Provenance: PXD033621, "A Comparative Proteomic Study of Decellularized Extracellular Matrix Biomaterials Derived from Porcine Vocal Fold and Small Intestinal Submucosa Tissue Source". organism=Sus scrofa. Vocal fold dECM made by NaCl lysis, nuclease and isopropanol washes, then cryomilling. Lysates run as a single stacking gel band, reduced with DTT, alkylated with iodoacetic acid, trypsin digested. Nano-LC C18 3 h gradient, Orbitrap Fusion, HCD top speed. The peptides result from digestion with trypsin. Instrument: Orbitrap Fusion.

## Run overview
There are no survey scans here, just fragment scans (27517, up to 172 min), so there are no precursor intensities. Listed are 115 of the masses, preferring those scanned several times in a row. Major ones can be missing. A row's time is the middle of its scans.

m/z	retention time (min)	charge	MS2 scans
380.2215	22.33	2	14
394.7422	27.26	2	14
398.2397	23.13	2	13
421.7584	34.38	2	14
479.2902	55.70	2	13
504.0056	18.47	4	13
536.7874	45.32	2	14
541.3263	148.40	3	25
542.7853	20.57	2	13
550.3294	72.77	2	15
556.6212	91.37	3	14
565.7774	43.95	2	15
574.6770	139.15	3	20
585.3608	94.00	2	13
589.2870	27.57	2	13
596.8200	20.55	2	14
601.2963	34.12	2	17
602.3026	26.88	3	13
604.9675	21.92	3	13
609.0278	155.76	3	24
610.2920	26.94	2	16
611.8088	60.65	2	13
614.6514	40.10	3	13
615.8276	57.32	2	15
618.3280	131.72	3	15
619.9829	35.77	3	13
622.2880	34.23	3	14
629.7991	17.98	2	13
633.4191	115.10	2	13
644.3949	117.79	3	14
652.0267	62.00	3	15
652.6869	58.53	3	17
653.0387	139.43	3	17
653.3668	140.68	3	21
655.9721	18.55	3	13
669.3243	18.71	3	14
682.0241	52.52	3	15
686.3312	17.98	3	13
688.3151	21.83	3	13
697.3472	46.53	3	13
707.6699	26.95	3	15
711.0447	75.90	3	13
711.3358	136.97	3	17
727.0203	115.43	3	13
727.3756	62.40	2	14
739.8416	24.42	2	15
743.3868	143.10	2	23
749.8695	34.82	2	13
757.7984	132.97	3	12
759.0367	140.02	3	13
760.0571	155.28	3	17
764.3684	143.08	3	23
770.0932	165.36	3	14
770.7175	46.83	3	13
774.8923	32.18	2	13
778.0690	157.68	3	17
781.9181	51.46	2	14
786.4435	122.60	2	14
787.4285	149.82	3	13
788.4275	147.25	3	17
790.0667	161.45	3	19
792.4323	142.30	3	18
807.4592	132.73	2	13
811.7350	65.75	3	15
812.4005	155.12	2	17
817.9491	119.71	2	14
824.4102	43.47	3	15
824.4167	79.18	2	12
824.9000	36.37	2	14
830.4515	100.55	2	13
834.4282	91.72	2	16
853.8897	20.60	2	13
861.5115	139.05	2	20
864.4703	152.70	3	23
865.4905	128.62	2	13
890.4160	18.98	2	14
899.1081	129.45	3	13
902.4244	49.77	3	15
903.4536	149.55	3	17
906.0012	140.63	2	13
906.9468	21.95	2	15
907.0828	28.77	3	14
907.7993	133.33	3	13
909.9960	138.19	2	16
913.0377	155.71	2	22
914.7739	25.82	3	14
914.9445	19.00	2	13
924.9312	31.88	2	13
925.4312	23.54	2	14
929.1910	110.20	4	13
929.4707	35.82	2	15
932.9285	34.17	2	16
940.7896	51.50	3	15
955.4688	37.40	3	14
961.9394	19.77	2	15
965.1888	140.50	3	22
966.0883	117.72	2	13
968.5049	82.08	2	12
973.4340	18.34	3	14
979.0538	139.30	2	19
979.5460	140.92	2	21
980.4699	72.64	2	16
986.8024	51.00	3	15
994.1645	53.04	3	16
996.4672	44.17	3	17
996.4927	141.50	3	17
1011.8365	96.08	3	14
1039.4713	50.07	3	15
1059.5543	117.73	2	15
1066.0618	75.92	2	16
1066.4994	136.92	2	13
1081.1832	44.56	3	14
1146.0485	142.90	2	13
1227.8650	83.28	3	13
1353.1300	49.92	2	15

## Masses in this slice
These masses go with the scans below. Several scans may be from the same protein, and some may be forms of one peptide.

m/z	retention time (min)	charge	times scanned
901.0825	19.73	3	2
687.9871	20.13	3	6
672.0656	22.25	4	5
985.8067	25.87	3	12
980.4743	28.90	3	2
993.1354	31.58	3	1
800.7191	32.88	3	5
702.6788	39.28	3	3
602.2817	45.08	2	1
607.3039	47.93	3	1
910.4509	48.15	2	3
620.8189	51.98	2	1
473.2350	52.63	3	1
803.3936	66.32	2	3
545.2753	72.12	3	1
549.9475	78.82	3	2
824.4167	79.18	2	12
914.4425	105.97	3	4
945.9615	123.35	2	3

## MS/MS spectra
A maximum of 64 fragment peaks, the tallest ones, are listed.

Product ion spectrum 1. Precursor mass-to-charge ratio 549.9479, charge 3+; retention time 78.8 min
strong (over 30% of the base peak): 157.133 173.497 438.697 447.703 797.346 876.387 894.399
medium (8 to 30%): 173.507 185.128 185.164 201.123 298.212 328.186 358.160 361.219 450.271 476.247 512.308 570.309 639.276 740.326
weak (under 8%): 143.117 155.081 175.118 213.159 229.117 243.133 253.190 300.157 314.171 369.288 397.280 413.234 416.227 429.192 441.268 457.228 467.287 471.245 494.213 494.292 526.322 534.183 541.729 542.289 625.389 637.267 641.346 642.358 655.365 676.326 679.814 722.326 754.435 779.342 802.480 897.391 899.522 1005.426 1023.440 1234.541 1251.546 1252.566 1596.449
Proposed peptides:
* AILVDLEPGTM[Dioxidation]DSVR (90%)
Source protein: Tubulin beta chain (TUBB, Q767L7) (or a close relative)
Fragment ions: y1+ (175.118) | y3+ (361.219) | y4+ (476.247) | y5+ (639.276) | y6+ (740.326) | y7+ (797.346) | y8+ (894.399) | y8++ (447.703) | y9+ (1023.440) | y11+ (1251.546) | b2+ (185.128) | b3+ (298.212) | b4+ (397.280) | b5+ (512.308) | b6+ (625.389) | b7+ (754.435) | y7-H2O+ (779.342) | y8-H2O+ (876.387) | y8-H2O++ (438.697) | y9-H2O+ (1005.426) | b5-H2O+ (494.292) | a2+ (157.133) | a4+ (369.288) | int(PG) (155.081) | int(LV-CO) (185.164) | int(DL-CO) (201.123) | int(LV) (213.159) | int(DL) (229.117) | int(LE) (243.133) | int(LVD) (328.186) | int(DLE) (358.160) | int(ILVD) (441.268) | int(VDLE) (457.228) | int(PGTM[Dioxidation]D) (534.183)

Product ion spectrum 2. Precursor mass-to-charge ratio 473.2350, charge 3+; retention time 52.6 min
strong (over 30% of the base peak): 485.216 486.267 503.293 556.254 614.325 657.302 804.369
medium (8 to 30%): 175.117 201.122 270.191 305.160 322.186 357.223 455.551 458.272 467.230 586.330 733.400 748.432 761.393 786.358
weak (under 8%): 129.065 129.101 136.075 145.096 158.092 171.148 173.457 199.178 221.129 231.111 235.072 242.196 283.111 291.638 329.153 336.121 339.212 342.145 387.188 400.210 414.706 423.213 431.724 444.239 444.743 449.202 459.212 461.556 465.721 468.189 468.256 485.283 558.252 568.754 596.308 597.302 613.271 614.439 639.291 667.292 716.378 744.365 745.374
Proposed peptides:
* RISEQFTAM[Dioxidation]FR (90%)
Source protein: Tubulin beta chain (TUBB, Q767L7) (or a close relative)
Fragment ions: y1+ (175.117) | y2+ (322.186) | y3+ (485.216) | y4+ (556.254) | y5+ (657.302) | y5++ (329.153) | y6+ (804.369) | b2+ (270.191) | b3+ (357.223) | b4+ (486.267) | b5+ (614.325) | b6+ (761.393) | b7++ (431.724) | y1-NH3+ (158.092) | y2-NH3+ (305.160) | y3-NH3+ (468.189) | y5-H2O+ (639.291) | y6-H2O+ (786.358) | b3-H2O+ (339.212) | b4-H2O+ (468.256) | b5-H2O+ (596.308) | b5-NH3+ (597.302) | b6-NH3+ (744.365) | b7-NH3++ (423.213) | a2+ (242.196) | a4+ (458.272) | a5+ (586.330) | a6+ (733.400) | prec-H2O+++ (467.230) | int(IS) (201.122) | int(TAM[Dioxidation]) (336.121)

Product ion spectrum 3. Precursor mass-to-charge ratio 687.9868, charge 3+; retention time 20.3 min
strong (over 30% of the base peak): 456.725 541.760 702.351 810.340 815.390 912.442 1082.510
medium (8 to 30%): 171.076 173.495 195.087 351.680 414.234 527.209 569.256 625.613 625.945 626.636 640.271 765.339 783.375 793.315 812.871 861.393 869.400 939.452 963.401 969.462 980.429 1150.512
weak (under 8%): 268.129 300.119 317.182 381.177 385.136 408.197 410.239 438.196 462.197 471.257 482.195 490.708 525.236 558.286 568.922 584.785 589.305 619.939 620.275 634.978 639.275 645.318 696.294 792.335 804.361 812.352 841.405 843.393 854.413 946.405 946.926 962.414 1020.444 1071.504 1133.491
Proposed peptides:
* GLP[Oxidation]GPP[Oxidation]GSNGNP[Oxidation]GPP[Oxidation]GSSGPP[Oxidation]GK (65%)
Source protein: Collagen type III alpha 1 chain (COL3A1, A0A8D2BLC3), if the peptide is right
Fragment ions: y3+ (317.182) | y4+ (414.234) | y5+ (471.257) | y6+ (558.286) | y7+ (645.318) | y9+ (815.390) | y9++ (408.197) | y10+ (912.442) | y10++ (456.725) | y11+ (969.462) | y12+ (1082.510) | y12++ (541.760) | y18++ (812.871) | y19++ (861.393) | b13+ (1150.512) | b13-NH3+ (1133.491) | int(P[Oxidation]G) (171.076) | int(P[Oxidation]GP) (268.129) | int(P[Oxidation]GPP[Oxidation]) (381.177) | int(P[Oxidation]GPP[Oxidation]G) (438.196)

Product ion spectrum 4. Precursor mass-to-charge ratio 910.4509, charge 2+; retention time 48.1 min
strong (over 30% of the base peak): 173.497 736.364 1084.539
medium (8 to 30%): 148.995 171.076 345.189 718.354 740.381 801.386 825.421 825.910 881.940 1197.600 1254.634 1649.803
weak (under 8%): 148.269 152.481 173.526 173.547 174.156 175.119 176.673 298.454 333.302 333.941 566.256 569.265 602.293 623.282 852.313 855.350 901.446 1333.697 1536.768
Proposed peptides:
* GP[Oxidation]P[Oxidation]GPQGLP[Oxidation]GLAGAAGEP[Oxidation]GR (75%)
Source protein: Collagen type III alpha 1 chain (COL3A1, A0A8D2BLC3), if the peptide is right
Fragment ions: y1+ (175.119) | y3+ (345.189) | y6+ (602.293) | y9+ (801.386) | y12+ (1084.539) | y13+ (1197.600) | y14+ (1254.634) | y16++ (740.381) | y17+ (1536.768) | y18+ (1649.803) | y18++ (825.421) | y19++ (881.940) | b2+ (171.076) | b6+ (566.256) | b7+ (623.282) | b8+ (736.364) | b8-H2O+ (718.354) | prec-H2O++ (901.446)

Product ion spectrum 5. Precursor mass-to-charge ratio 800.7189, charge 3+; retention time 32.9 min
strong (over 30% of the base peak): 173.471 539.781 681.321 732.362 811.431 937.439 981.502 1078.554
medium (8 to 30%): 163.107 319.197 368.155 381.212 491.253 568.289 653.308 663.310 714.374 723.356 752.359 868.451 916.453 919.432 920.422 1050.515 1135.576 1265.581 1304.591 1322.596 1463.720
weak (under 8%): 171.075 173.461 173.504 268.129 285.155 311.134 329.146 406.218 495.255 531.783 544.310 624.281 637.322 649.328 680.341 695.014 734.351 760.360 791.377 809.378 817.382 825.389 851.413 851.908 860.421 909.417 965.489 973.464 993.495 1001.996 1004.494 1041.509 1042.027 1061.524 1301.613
Proposed peptides: not identified

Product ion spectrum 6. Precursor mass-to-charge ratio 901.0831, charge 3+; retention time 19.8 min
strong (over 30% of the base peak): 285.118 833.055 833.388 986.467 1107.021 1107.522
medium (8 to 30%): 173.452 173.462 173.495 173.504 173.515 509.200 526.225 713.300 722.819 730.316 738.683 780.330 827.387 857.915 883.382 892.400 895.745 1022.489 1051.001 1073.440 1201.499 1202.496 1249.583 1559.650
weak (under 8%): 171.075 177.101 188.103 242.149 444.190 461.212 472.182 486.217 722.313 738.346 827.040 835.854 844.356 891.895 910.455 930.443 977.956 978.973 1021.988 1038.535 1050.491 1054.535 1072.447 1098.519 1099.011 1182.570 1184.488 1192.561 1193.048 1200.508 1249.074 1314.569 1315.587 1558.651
Proposed peptides:
* GFP[Oxidation]GNP[Oxidation]GAP[Oxidation]GSP[Oxidation]GPAGHQGAVGSP[Oxidation]GP[Oxidation]AGPR (15%)
* GFP[Oxidation]GNP[Oxidation]GAP[Oxidation]GSP[Oxidation]GPAGHQGAVGSP[Oxidation]GPAGP[Oxidation]R (15%)
Source protein: Collagen type III alpha 1 chain (COL3A1, A0A8D2BLC3), if the peptide is right
Fragment ions (first sequence): y9+ (827.387) | y12+ (1054.535) | y13+ (1182.570) | y19++ (857.915) | y22++ (986.467) | y23++ (1021.988) | y24++ (1050.491) | y25++ (1107.021) | y27++ (1192.561) | y28++ (1249.074) | y28+++ (833.055) | b8+ (730.316) | y22-NH3++ (977.956) | y25-NH3++ (1098.519) | b5-NH3+ (472.182) | b8-NH3+ (713.300) | b19-NH3++ (844.356) | a2+ (177.101) | int(P[Oxidation]GN) (285.118) | int(P[Oxidation]GNP[Oxidation]GA) (526.225) | y28+++ iso1 (833.388) | y23++ iso1 (1022.489) | y24++ iso1 (1051.001) | y25-NH3++ iso1 (1099.011) | y25++ iso1 (1107.522) | y28++ iso1 (1249.583)

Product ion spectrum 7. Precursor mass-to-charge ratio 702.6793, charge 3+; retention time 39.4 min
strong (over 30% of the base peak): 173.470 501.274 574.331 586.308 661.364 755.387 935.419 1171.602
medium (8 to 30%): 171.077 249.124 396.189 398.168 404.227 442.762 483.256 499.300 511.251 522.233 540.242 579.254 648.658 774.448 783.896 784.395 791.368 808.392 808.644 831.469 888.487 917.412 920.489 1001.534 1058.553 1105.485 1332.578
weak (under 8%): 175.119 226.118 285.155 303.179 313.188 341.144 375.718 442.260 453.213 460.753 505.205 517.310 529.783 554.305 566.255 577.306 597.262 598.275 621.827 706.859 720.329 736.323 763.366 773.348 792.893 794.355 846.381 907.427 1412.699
Proposed peptides:
* GSP[Oxidation]GPQGPP[Oxidation]GAP[Oxidation]GP[Oxidation]GGISGITGAR (65%)
Source protein: Collagen type III alpha 1 chain (COL3A1, A0A8D2BLC3), if the peptide is right
Fragment ions: y1+ (175.119) | y3+ (303.179) | y4+ (404.227) | y5+ (517.310) | y6+ (574.331) | y7+ (661.364) | y8+ (774.448) | y9+ (831.469) | y10+ (888.487) | y11+ (1001.534) | y11++ (501.274) | y12+ (1058.553) | y12++ (529.783) | y13+ (1171.602) | y13++ (586.308) | y14++ (621.827) | y16+ (1412.699) | y16++ (706.859) | y17++ (755.387) | y18++ (783.896) | b6+ (540.242) | b7+ (597.262) | b11+ (935.419) | b13+ (1105.485) | b16+ (1332.578) | y5-H2O+ (499.300) | y13-H2O++ (577.306) | b6-H2O+ (522.233) | b7-H2O+ (579.254) | b10-H2O+ (846.381) | b11-H2O+ (917.412) | a11+ (907.427) | int(P[Oxidation]G) (171.077) | int(PQ) (226.118) | int(P[Oxidation]GP[Oxidation]G) (341.144) | int(P[Oxidation]GPQ) (396.189) | int(P[Oxidation]GP[Oxidation]GG) (398.168) | int(P[Oxidation]GPQG) (453.213) | int(P[Oxidation]GP[Oxidation]GGI) (511.251) | y18++ iso1 (784.395)

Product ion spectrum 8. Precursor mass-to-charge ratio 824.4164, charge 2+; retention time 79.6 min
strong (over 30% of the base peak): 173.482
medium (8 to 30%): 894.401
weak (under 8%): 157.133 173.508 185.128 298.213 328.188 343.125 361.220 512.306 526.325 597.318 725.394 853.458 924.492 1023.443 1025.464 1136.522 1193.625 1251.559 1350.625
The same neutral mass as scan 1, at another charge. A modification may sit on another residue here, which would move the fragments between the two sites. Recurring here: that scan's b2+, b3+, b5+, y3+, y8+, y9+ and y11+.
Proposed peptides:
* AILVDLEP[Oxidation]GTM[Oxidation]DSVR (70%)
Source protein: Tubulin beta chain (TUBB, Q767L7) (or a close relative), if the peptide is right
Fragment ions: y3+ (361.220) | y8+ (894.401) | y9+ (1023.443) | y10+ (1136.522) | y11+ (1251.559) | y12+ (1350.625) | b2+ (185.128) | b3+ (298.213) | b5+ (512.306) | b9+ (924.492) | a2+ (157.133) | int(LVD) (328.188)

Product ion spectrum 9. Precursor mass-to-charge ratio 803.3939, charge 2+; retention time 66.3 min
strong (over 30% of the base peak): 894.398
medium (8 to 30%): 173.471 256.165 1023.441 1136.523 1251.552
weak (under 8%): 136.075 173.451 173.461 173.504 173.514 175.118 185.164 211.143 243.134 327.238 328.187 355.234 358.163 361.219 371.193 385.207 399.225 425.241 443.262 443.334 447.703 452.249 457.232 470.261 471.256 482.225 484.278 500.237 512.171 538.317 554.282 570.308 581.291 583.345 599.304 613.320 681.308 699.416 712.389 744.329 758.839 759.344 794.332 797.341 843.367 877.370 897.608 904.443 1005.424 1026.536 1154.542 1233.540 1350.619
Proposed peptides:
* AALVDLEPGTM[Dioxidation]DSVR (85%)
Source protein: a variant or close relative of Tubulin beta chain (TUBB, Q767L7)
Fragment ions: y1+ (175.118) | y3+ (361.219) | y7+ (797.341) | y8+ (894.398) | y8++ (447.703) | y9+ (1023.441) | y10+ (1136.523) | y11+ (1251.552) | y12+ (1350.619) | b3+ (256.165) | b4+ (355.234) | b5+ (470.261) | b6+ (583.345) | b7+ (712.389) | y8-NH3+ (877.370) | y9-H2O+ (1005.424) | y11-H2O+ (1233.540) | b5-H2O+ (452.249) | a4+ (327.238) | int(LE) (243.134) | int(LVD) (328.187) | int(DLE) (358.163) | int(ALVD) (399.225) | int(VDLE) (457.232)

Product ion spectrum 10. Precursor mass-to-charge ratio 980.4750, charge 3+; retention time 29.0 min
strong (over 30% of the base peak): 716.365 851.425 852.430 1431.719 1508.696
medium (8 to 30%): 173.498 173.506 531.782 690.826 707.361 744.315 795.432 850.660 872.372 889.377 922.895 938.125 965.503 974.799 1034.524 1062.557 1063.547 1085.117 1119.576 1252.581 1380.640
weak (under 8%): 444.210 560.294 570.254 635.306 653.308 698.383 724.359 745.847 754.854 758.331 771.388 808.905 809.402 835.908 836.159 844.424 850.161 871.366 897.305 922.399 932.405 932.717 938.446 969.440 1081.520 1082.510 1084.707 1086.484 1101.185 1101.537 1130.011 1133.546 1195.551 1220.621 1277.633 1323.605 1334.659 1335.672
Proposed peptides:
* GAP[Oxidation]GEKGEGGP[Oxidation]P[Oxidation]GIAGQPGGTGPP[Oxidation]GPP[Oxidation]GPQGVK (30%)
Source protein: Collagen type III alpha 1 chain (COL3A1, A0A8D2BLC3), if the peptide is right
Fragment ions: y7+ (698.383) | y8+ (795.432) | y10+ (965.503) | y11+ (1062.557) | y11++ (531.782) | y12+ (1119.576) | y12++ (560.294) | y13+ (1220.621) | y15+ (1334.659) | y16+ (1431.719) | y16++ (716.365) | y18++ (808.905) | y19++ (844.424) | b13++ (570.254) | b14+ (1252.581) | b15+ (1323.605) | b16+ (1380.640) | b16++ (690.826) | b17+ (1508.696) | b17++ (754.854) | y16-H2O++ (707.361) | y17-H2O++ (771.388) | y19-NH3++ (835.908) | b15-H2O++ (653.308) | b17-H2O++ (745.847) | prec-NH3+++ (974.799) | int(EKGE) (444.210) | y18++ iso1 (809.402) | y15+ iso1 (1335.672)

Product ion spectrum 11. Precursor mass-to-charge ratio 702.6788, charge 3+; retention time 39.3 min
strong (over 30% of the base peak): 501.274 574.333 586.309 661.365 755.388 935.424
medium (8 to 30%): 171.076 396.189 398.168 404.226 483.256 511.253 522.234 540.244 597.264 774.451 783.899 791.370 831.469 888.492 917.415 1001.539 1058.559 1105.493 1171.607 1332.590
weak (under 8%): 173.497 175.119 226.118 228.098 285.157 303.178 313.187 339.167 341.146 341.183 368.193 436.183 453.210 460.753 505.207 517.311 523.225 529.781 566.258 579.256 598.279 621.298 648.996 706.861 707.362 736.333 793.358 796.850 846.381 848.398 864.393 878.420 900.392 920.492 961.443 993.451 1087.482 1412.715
Proposed peptides:
* GSP[Oxidation]GPQGPP[Oxidation]GAP[Oxidation]GP[Oxidation]GGISGITGAR (70%)
Source protein: Collagen type III alpha 1 chain (COL3A1, A0A8D2BLC3), if the peptide is right
Fragment ions: y1+ (175.119) | y3+ (303.178) | y4+ (404.226) | y5+ (517.311) | y6+ (574.333) | y7+ (661.365) | y8+ (774.451) | y9+ (831.469) | y10+ (888.492) | y11+ (1001.539) | y11++ (501.274) | y12+ (1058.559) | y12++ (529.781) | y13+ (1171.607) | y13++ (586.309) | y16+ (1412.715) | y16++ (706.861) | y17++ (755.388) | y18++ (783.899) | b6+ (540.244) | b7+ (597.264) | b10+ (864.393) | b11+ (935.424) | b13+ (1105.493) | b16+ (1332.590) | b6-H2O+ (522.234) | b7-H2O+ (579.256) | b10-H2O+ (846.381) | b11-H2O+ (917.415) | b13-H2O+ (1087.482) | int(P[Oxidation]G) (171.076) | int(PQ) (226.118) | int(GP[Oxidation]G) (228.098) | int(PP[Oxidation]GA) (339.167) | int(P[Oxidation]GP[Oxidation]G) (341.146) | int(P[Oxidation]GGI) (341.183) | int(P[Oxidation]GPQ) (396.189) | int(P[Oxidation]GP[Oxidation]GG) (398.168) | int(P[Oxidation]GPQG) (453.210) | int(P[Oxidation]GP[Oxidation]GGI) (511.253) | y16++ iso1 (707.362)

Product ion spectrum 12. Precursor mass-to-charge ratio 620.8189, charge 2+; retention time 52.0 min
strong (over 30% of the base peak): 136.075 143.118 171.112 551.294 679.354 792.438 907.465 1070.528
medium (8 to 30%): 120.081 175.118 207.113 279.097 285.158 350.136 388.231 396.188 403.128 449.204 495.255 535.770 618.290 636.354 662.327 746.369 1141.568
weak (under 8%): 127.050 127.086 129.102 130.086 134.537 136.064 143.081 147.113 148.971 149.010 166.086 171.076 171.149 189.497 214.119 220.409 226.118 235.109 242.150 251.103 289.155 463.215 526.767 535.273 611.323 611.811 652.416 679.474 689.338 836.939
Proposed peptides:
* VAYDLQYNVR (99%)
Source protein: Fc gamma binding protein (FCGBP, A0A8D1ZJ65)
Fragment ions: y1+ (175.118) | y3+ (388.231) | y4+ (551.294) | y5+ (679.354) | y6+ (792.438) | y7+ (907.465) | y8+ (1070.528) | y8++ (535.770) | y9+ (1141.568) | b2+ (171.112) | b4+ (449.204) | y5-NH3+ (662.327) | y8-H2O++ (526.767) | a2+ (143.118) | prec-H2O++ (611.811) | int(AY-CO) (207.113) | int(NV) (214.119) | int(AY) (235.109) | int(LQ) (242.150) | int(YD-CO) (251.103) | int(YD) (279.097) | int(AYD) (350.136) | imm(Y) (136.075)

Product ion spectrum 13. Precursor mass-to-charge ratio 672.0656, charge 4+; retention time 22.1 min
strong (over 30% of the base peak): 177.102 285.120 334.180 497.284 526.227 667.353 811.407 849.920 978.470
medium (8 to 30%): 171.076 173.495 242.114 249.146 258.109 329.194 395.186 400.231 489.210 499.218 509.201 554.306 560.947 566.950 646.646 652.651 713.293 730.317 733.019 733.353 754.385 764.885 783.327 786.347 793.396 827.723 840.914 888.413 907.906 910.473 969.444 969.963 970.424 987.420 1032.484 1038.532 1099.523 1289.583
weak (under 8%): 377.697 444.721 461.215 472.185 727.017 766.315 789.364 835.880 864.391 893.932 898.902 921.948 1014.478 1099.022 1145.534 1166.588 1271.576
Proposed peptides:
* GFP[Oxidation]GNP[Oxidation]GAP[Oxidation]GSP[Oxidation]GPAGHQGAVGSP[Oxidation]GPAGPR (70%)
Source protein: Collagen type III alpha 1 chain (COL3A1, A0A8D2BLC3), if the peptide is right
Fragment ions: y3+ (329.194) | y4+ (400.231) | y5+ (497.284) | y5++ (249.146) | y6+ (554.306) | y7+ (667.353) | y7++ (334.180) | y8+ (754.385) | y8++ (377.697) | y9+ (811.407) | y10+ (910.473) | y12+ (1038.532) | y13+ (1166.588) | y17++ (764.885) | y18++ (793.396) | y19++ (849.920) | y19+++ (566.950) | y21++ (921.948) | y22++ (978.470) | y22+++ (652.651) | y25++ (1099.022) | y25+++ (733.019) | y28+++ (827.723) | b5+ (489.210) | b8+ (730.317) | b11+ (987.420) | y19-H2O++ (840.914) | y22-NH3++ (969.963) | b5-NH3+ (472.185) | b8-NH3+ (713.293) | a2+ (177.102) | a5+ (461.215) | int(P[Oxidation]G) (171.076) | int(P[Oxidation]GA) (242.114) | int(P[Oxidation]GS) (258.109) | int(P[Oxidation]GN) (285.120) | int(P[Oxidation]GAP[Oxidation]GS) (499.218) | int(P[Oxidation]GNP[Oxidation]GA) (526.227) | y25+++ iso1 (733.353) | y25++ iso1 (1099.523)

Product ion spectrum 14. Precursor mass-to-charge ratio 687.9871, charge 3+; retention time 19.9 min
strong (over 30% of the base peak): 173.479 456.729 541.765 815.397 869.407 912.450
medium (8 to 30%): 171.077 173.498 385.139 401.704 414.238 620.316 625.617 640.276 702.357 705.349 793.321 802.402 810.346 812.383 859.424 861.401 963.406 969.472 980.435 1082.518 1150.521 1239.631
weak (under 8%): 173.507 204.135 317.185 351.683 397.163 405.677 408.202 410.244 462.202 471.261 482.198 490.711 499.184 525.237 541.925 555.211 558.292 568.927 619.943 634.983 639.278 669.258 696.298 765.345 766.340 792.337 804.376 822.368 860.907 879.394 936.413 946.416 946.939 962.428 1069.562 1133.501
Proposed peptides:
* GLP[Oxidation]GPP[Oxidation]GSNGNP[Oxidation]GPP[Oxidation]GSSGPP[Oxidation]GK (70%)
Source protein: Collagen type III alpha 1 chain (COL3A1, A0A8D2BLC3), if the peptide is right
Fragment ions: y2+ (204.135) | y3+ (317.185) | y4+ (414.238) | y5+ (471.261) | y6+ (558.292) | y9+ (815.397) | y9++ (408.202) | y10+ (912.450) | y10++ (456.729) | y11+ (969.472) | y12+ (1082.518) | y12++ (541.765) | y19++ (861.401) | b13+ (1150.521) | b13-NH3+ (1133.501) | int(P[Oxidation]G) (171.077) | int(P[Oxidation]GPP[Oxidation]GS) (525.237)

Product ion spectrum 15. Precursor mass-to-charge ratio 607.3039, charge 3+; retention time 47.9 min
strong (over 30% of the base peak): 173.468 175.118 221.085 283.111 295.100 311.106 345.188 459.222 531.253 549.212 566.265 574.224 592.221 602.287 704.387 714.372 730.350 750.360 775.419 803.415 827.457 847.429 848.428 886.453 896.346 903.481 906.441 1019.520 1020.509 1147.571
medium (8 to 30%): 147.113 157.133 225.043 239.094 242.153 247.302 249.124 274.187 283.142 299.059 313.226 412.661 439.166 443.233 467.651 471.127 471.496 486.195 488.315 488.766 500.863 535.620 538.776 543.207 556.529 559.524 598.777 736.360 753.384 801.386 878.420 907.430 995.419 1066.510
Proposed peptides:
* GPP[Oxidation]GP[Oxidation]QGLP[Oxidation]GLAGAAGEP[Oxidation]GR (35%)
* GP[Oxidation]P[Oxidation]GPQGLP[Oxidation]GLAGAAGEP[Oxidation]GR (35%)
Source protein: Collagen type III alpha 1 chain (COL3A1, A0A8D2BLC3), if the peptide is right
Fragment ions (first sequence): y1+ (175.118) | y3+ (345.188) | y5+ (531.253) | y6+ (602.287) | y8+ (730.350) | y9+ (801.386) | b6+ (566.265) | b8+ (736.360) | b10+ (906.441) | b11+ (1019.520) | b13+ (1147.571) | y12-H2O+ (1066.510)

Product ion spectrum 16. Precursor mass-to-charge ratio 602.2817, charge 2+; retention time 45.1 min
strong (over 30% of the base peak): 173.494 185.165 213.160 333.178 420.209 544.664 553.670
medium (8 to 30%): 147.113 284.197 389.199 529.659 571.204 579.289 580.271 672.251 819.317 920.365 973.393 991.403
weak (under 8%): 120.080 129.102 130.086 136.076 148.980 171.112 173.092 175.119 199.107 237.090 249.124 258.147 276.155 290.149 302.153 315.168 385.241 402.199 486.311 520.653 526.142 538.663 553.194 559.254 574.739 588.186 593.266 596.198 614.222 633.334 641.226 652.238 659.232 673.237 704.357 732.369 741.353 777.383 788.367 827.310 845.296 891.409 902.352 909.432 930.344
Proposed peptides:
* VIATFTC[Trioxidation]SGEK (90%)
Source protein: 4-trimethylaminobutyraldehyde dehydrogenase (ALDH9A1, Q29228)
Fragment ions: y1+ (147.113) | y2+ (276.155) | y3+ (333.178) | y4+ (420.209) | y5+ (571.204) | y6+ (672.251) | y7+ (819.317) | y8+ (920.365) | y9+ (991.403) | b2+ (213.160) | b3+ (284.197) | b4+ (385.241) | y1-H2O+ (129.102) | y1-NH3+ (130.086) | y2-H2O+ (258.147) | y3-H2O+ (315.168) | y4-H2O+ (402.199) | y5-H2O+ (553.194) | y8-H2O+ (902.352) | y9-H2O+ (973.393) | a2+ (185.165) | int(AT) (173.092) | int(TF) (249.124) | imm(F) (120.080)

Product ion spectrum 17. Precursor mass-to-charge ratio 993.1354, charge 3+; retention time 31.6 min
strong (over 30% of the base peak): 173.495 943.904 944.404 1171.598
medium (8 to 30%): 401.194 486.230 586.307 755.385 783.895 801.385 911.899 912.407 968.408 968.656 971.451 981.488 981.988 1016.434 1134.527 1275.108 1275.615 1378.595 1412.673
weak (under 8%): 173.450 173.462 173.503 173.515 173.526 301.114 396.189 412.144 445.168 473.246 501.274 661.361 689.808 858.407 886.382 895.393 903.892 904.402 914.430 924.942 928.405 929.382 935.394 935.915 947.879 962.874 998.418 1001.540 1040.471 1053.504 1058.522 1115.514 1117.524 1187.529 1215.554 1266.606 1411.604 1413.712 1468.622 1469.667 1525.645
Proposed peptides:
* GDAGQP[Oxidation]GEKGSP[Oxidation]GP[Oxidation]QGPP[Oxidation]GAP[Oxidation]GP[Oxidation]GGISGITGAR (35%)
Source protein: Collagen type III alpha 1 chain (COL3A1, A0A8D2BLC3), if the peptide is right
Fragment ions: y7+ (661.361) | y11+ (1001.540) | y11++ (501.274) | y13+ (1171.598) | y13++ (586.307) | y17++ (755.385) | y18++ (783.895) | y28++ (1275.108) | b4+ (301.114) | b15+ (1411.604) | b16+ (1468.622) | b20++ (903.892) | y28-NH3++ (1266.606) | b5-NH3+ (412.144) | b10-H2O+ (895.393) | int(P[Oxidation]QGP) (396.189) | y28++ iso1 (1275.615)

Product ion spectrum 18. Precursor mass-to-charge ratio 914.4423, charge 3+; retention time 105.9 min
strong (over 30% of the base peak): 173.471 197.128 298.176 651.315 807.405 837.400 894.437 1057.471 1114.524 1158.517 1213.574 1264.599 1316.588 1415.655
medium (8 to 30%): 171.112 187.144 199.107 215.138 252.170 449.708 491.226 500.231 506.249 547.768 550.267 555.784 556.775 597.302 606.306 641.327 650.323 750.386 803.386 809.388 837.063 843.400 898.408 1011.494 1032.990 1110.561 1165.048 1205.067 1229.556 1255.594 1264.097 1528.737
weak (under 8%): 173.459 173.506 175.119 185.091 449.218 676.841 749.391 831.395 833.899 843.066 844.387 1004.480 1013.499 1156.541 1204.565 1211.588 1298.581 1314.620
Proposed peptides:
* LTTPTYGDLNHLVSATM[Dioxidation]SGVTTC[Carboxymethyl]LR (90%)
Source protein: Tubulin beta chain (TUBB, Q767L7) (or a close relative)
Fragment ions: y1+ (175.119) | y3+ (449.218) | y4+ (550.267) | y5+ (651.315) | y6+ (750.386) | y7+ (807.405) | y8+ (894.437) | y9+ (1057.471) | y10+ (1158.517) | y11+ (1229.556) | y12+ (1316.588) | y13+ (1415.655) | y14+ (1528.737) | y18++ (1004.480) | y19++ (1032.990) | y20++ (1114.524) | y21++ (1165.048) | y22+++ (809.388) | y23++ (1264.097) | y23+++ (843.066) | y24++ (1314.620) | b2+ (215.138) | y12-H2O+ (1298.581) | y21-NH3++ (1156.541) | y22-H2O++ (1204.565) | y22-NH3++ (1205.067) | y23-NH3++ (1255.594) | b2-H2O+ (197.128) | b3-H2O+ (298.176) | b8-H2O+ (831.395) | a2+ (187.144) | int(TP-CO) (171.112) | int(TP) (199.107) | y23+++ iso1 (843.400) | y23++ iso1 (1264.599)

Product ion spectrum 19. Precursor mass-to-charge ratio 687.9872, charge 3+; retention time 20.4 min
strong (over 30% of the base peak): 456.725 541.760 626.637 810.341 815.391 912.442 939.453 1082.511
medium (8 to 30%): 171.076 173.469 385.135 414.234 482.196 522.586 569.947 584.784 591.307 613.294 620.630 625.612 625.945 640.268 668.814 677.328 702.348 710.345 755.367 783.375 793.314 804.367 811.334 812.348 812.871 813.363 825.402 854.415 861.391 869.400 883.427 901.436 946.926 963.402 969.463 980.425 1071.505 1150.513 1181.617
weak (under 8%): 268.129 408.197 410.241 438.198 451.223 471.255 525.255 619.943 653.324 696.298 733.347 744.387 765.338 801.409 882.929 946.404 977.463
Proposed peptides:
* GLP[Oxidation]GPP[Oxidation]GSNGNP[Oxidation]GPP[Oxidation]GSSGPP[Oxidation]GK (35%)
Source protein: Collagen type III alpha 1 chain (COL3A1, A0A8D2BLC3), if the peptide is right
Fragment ions: y4+ (414.234) | y5+ (471.255) | y8+ (702.348) | y9+ (815.391) | y9++ (408.197) | y10+ (912.442) | y10++ (456.725) | y11+ (969.463) | y12+ (1082.511) | y12++ (541.760) | y18++ (812.871) | y19++ (861.391) | b13+ (1150.513) | b8-H2O+ (677.328) | int(P[Oxidation]G) (171.076) | int(P[Oxidation]GP) (268.129) | int(P[Oxidation]GPP[Oxidation]G) (438.198)

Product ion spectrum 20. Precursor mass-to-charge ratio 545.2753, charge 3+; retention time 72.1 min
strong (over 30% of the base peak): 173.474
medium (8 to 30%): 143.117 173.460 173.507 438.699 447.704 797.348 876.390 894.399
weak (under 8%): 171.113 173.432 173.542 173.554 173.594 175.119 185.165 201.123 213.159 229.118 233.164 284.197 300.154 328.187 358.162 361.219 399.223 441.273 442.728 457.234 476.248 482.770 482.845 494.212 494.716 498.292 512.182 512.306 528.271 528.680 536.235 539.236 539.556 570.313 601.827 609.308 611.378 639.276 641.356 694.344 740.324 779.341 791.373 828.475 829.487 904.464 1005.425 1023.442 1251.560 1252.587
Proposed peptides:
* AVLVDLEPGTM[Dioxidation]DSVR (90%)
Source protein: a variant or close relative of Tubulin beta chain (TUBB, Q767L7)
Fragment ions: y1+ (175.119) | y3+ (361.219) | y4+ (476.248) | y5+ (639.276) | y6+ (740.324) | y7+ (797.348) | y8+ (894.399) | y8++ (447.704) | y9+ (1023.442) | y11+ (1251.560) | b2+ (171.113) | b3+ (284.197) | b5+ (498.292) | b6+ (611.378) | y7-H2O+ (779.341) | y8-H2O+ (876.390) | y8-H2O++ (438.699) | y9-H2O+ (1005.425) | a2+ (143.117) | int(LVD) (328.187) | int(DLE) (358.162) | int(LVDL) (441.273)

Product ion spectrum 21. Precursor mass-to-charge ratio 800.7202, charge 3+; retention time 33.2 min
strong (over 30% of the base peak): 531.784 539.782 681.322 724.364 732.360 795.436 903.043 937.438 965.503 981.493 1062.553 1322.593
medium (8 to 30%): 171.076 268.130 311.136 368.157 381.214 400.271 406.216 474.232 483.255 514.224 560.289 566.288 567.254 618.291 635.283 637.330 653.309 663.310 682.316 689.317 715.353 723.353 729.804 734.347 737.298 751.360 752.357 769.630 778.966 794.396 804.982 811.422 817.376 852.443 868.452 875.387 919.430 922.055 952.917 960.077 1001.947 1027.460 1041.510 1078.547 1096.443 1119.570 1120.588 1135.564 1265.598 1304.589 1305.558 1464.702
Proposed peptides:
* GEGGPP[Oxidation]GIAGQP[Oxidation]GGTGP[Oxidation]P[Oxidation]GPP[Oxidation]GPQGVK (15%)
* GEGGPP[Oxidation]GIAGQP[Oxidation]GGTGPP[Oxidation]GPP[Oxidation]GP[Oxidation]QGVK (5%)
* GEGGPP[Oxidation]GIAGQP[Oxidation]GGTGPP[Oxidation]GP[Oxidation]P[Oxidation]GPQGVK (5%)
Source protein: Collagen type III alpha 1 chain (COL3A1, A0A8D2BLC3), if the peptide is right
Fragment ions (first sequence): y8+ (795.436) | y9+ (852.443) | y10+ (965.503) | y10++ (483.255) | y11+ (1078.547) | y11++ (539.782) | y12+ (1135.564) | y16++ (732.360) | b8+ (681.322) | b9+ (752.357) | b11+ (937.438) | b16+ (1322.593) | y16-H2O++ (723.353) | y23-H2O++ (1041.510) | b8-H2O+ (663.310) | b9-H2O+ (734.347) | b11-H2O+ (919.430) | b16-H2O+ (1304.589) | b16-NH3+ (1305.558) | a9+ (724.364) | int(P[Oxidation]G) (171.076) | int(GPP[Oxidation]) (268.130) | int(PP[Oxidation]GI) (381.214)

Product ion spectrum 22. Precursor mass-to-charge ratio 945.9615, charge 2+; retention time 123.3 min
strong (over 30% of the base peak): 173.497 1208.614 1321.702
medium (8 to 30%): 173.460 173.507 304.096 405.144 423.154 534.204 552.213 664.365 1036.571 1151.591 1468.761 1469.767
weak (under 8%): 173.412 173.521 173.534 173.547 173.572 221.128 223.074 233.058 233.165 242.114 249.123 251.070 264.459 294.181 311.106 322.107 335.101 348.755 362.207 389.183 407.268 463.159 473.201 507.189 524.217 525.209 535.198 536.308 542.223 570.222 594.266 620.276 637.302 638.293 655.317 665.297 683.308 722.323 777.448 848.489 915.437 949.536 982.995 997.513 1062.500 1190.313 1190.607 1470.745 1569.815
Proposed peptides:
* M[Oxidation]SSTFIGN[Deamidated]STAIQELFK (99%)
Source protein: a variant or close relative of Tubulin beta chain (TUBB, Q767L7)
Fragment ions: y2+ (294.181) | y3+ (407.268) | y4+ (536.308) | y5+ (664.365) | y6+ (777.448) | y7+ (848.489) | y8+ (949.536) | y9+ (1036.571) | y10+ (1151.591) | y11+ (1208.614) | y12+ (1321.702) | y13+ (1468.761) | y14+ (1569.815) | b3+ (322.107) | b4+ (423.154) | b5+ (570.222) | b6+ (683.308) | y11-H2O+ (1190.607) | b3-H2O+ (304.096) | b4-H2O+ (405.144) | b5-H2O+ (552.213) | b6-H2O+ (665.297) | b7-H2O+ (722.323) | int(TF-CO) (221.128) | int(TF) (249.123) | int(TFI) (362.207) | y13+ iso1 (1469.767)

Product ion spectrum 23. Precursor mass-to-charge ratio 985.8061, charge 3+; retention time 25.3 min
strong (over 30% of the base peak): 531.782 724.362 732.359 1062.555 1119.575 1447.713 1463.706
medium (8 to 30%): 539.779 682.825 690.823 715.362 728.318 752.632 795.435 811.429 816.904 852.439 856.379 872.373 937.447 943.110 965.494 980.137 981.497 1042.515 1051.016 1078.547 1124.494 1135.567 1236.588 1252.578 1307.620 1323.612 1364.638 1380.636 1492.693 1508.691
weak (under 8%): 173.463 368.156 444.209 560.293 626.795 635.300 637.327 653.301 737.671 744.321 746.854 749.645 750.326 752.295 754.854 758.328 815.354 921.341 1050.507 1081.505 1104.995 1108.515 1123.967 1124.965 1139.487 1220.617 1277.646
Proposed peptides:
* GAP[Oxidation]GEKGEGGP[Oxidation]P[Oxidation]GIAGQP[Oxidation]GGTGPP[Oxidation]GPP[Oxidation]GPQGVK (30%)
Source protein: Collagen type III alpha 1 chain (COL3A1, A0A8D2BLC3), if the peptide is right
Fragment ions: y8+ (795.435) | y10+ (965.494) | y11+ (1062.555) | y11++ (531.782) | y12+ (1119.575) | y12++ (560.293) | y13+ (1220.617) | y14+ (1277.646) | y16+ (1447.713) | y16++ (724.362) | y18++ (816.904) | y23++ (1050.507) | b10+ (856.379) | b13+ (1139.487) | b14+ (1252.578) | b14++ (626.795) | b15+ (1323.612) | b16+ (1380.636) | b16++ (690.823) | b17+ (1508.691) | b17++ (754.854) | y16-H2O++ (715.362) | b15-H2O++ (653.301) | prec-NH3+++ (980.137) | int(EKGE) (444.209) | y23++ iso1 (1051.016)

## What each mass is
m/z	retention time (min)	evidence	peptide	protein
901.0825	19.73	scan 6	GFP[Oxidation]GNP[Oxidation]GAP[Oxidation]GSP[Oxidation]GPAGHQGAVGSP[Oxidation]GP[Oxidation]AGPR (only a guess)	COL3A1, if the peptide is right
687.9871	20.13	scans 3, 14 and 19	GLP[Oxidation]GPP[Oxidation]GSNGNP[Oxidation]GPP[Oxidation]GSSGPP[Oxidation]GK (uncertain)	COL3A1, if the peptide is right
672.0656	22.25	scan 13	GFP[Oxidation]GNP[Oxidation]GAP[Oxidation]GSP[Oxidation]GPAGHQGAVGSP[Oxidation]GPAGPR (uncertain)	COL3A1, if the peptide is right
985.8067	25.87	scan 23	GAP[Oxidation]GEKGEGGP[Oxidation]P[Oxidation]GIAGQP[Oxidation]GGTGPP[Oxidation]GPP[Oxidation]GPQGVK (only a guess)	COL3A1, if the peptide is right
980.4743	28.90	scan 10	GAP[Oxidation]GEKGEGGP[Oxidation]P[Oxidation]GIAGQPGGTGPP[Oxidation]GPP[Oxidation]GPQGVK (only a guess)	COL3A1, if the peptide is right
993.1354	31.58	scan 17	GDAGQP[Oxidation]GEKGSP[Oxidation]GP[Oxidation]QGPP[Oxidation]GAP[Oxidation]GP[Oxidation]GGISGITGAR (only a guess)	COL3A1, if the peptide is right
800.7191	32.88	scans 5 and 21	GEGGPP[Oxidation]GIAGQP[Oxidation]GGTGP[Oxidation]P[Oxidation]GPP[Oxidation]GPQGVK (only a guess)	COL3A1, if the peptide is right
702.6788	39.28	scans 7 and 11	GSP[Oxidation]GPQGPP[Oxidation]GAP[Oxidation]GP[Oxidation]GGISGITGAR (uncertain)	COL3A1, if the peptide is right
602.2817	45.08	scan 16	VIATFTC[Trioxidation]SGEK	ALDH9A1
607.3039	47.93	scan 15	GPP[Oxidation]GP[Oxidation]QGLP[Oxidation]GLAGAAGEP[Oxidation]GR (only a guess)	COL3A1, if the peptide is right
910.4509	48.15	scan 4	GP[Oxidation]P[Oxidation]GPQGLP[Oxidation]GLAGAAGEP[Oxidation]GR (uncertain)	COL3A1, if the peptide is right
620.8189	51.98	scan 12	VAYDLQYNVR	FCGBP
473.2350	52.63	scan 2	RISEQFTAM[Dioxidation]FR	TUBB (or a close relative)
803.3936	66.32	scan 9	AALVDLEPGTM[Dioxidation]DSVR	a variant or close relative of TUBB
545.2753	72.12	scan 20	AVLVDLEPGTM[Dioxidation]DSVR	a variant or close relative of TUBB
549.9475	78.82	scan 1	AILVDLEPGTM[Dioxidation]DSVR	TUBB (or a close relative)
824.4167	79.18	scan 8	AILVDLEP[Oxidation]GTM[Oxidation]DSVR (uncertain)	TUBB (or a close relative), if the peptide is right
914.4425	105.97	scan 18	LTTPTYGDLNHLVSATM[Dioxidation]SGVTTC[Carboxymethyl]LR	TUBB (or a close relative)
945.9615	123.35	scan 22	M[Oxidation]SSTFIGN[Deamidated]STAIQELFK	a variant or close relative of TUBB

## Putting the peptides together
- Scans 1, 2, 9, 18, 20 and 22: 6 peptides of Tubulin beta chain (TUBB, Q767L7) or of its close relatives. Scan 8 may belong here too.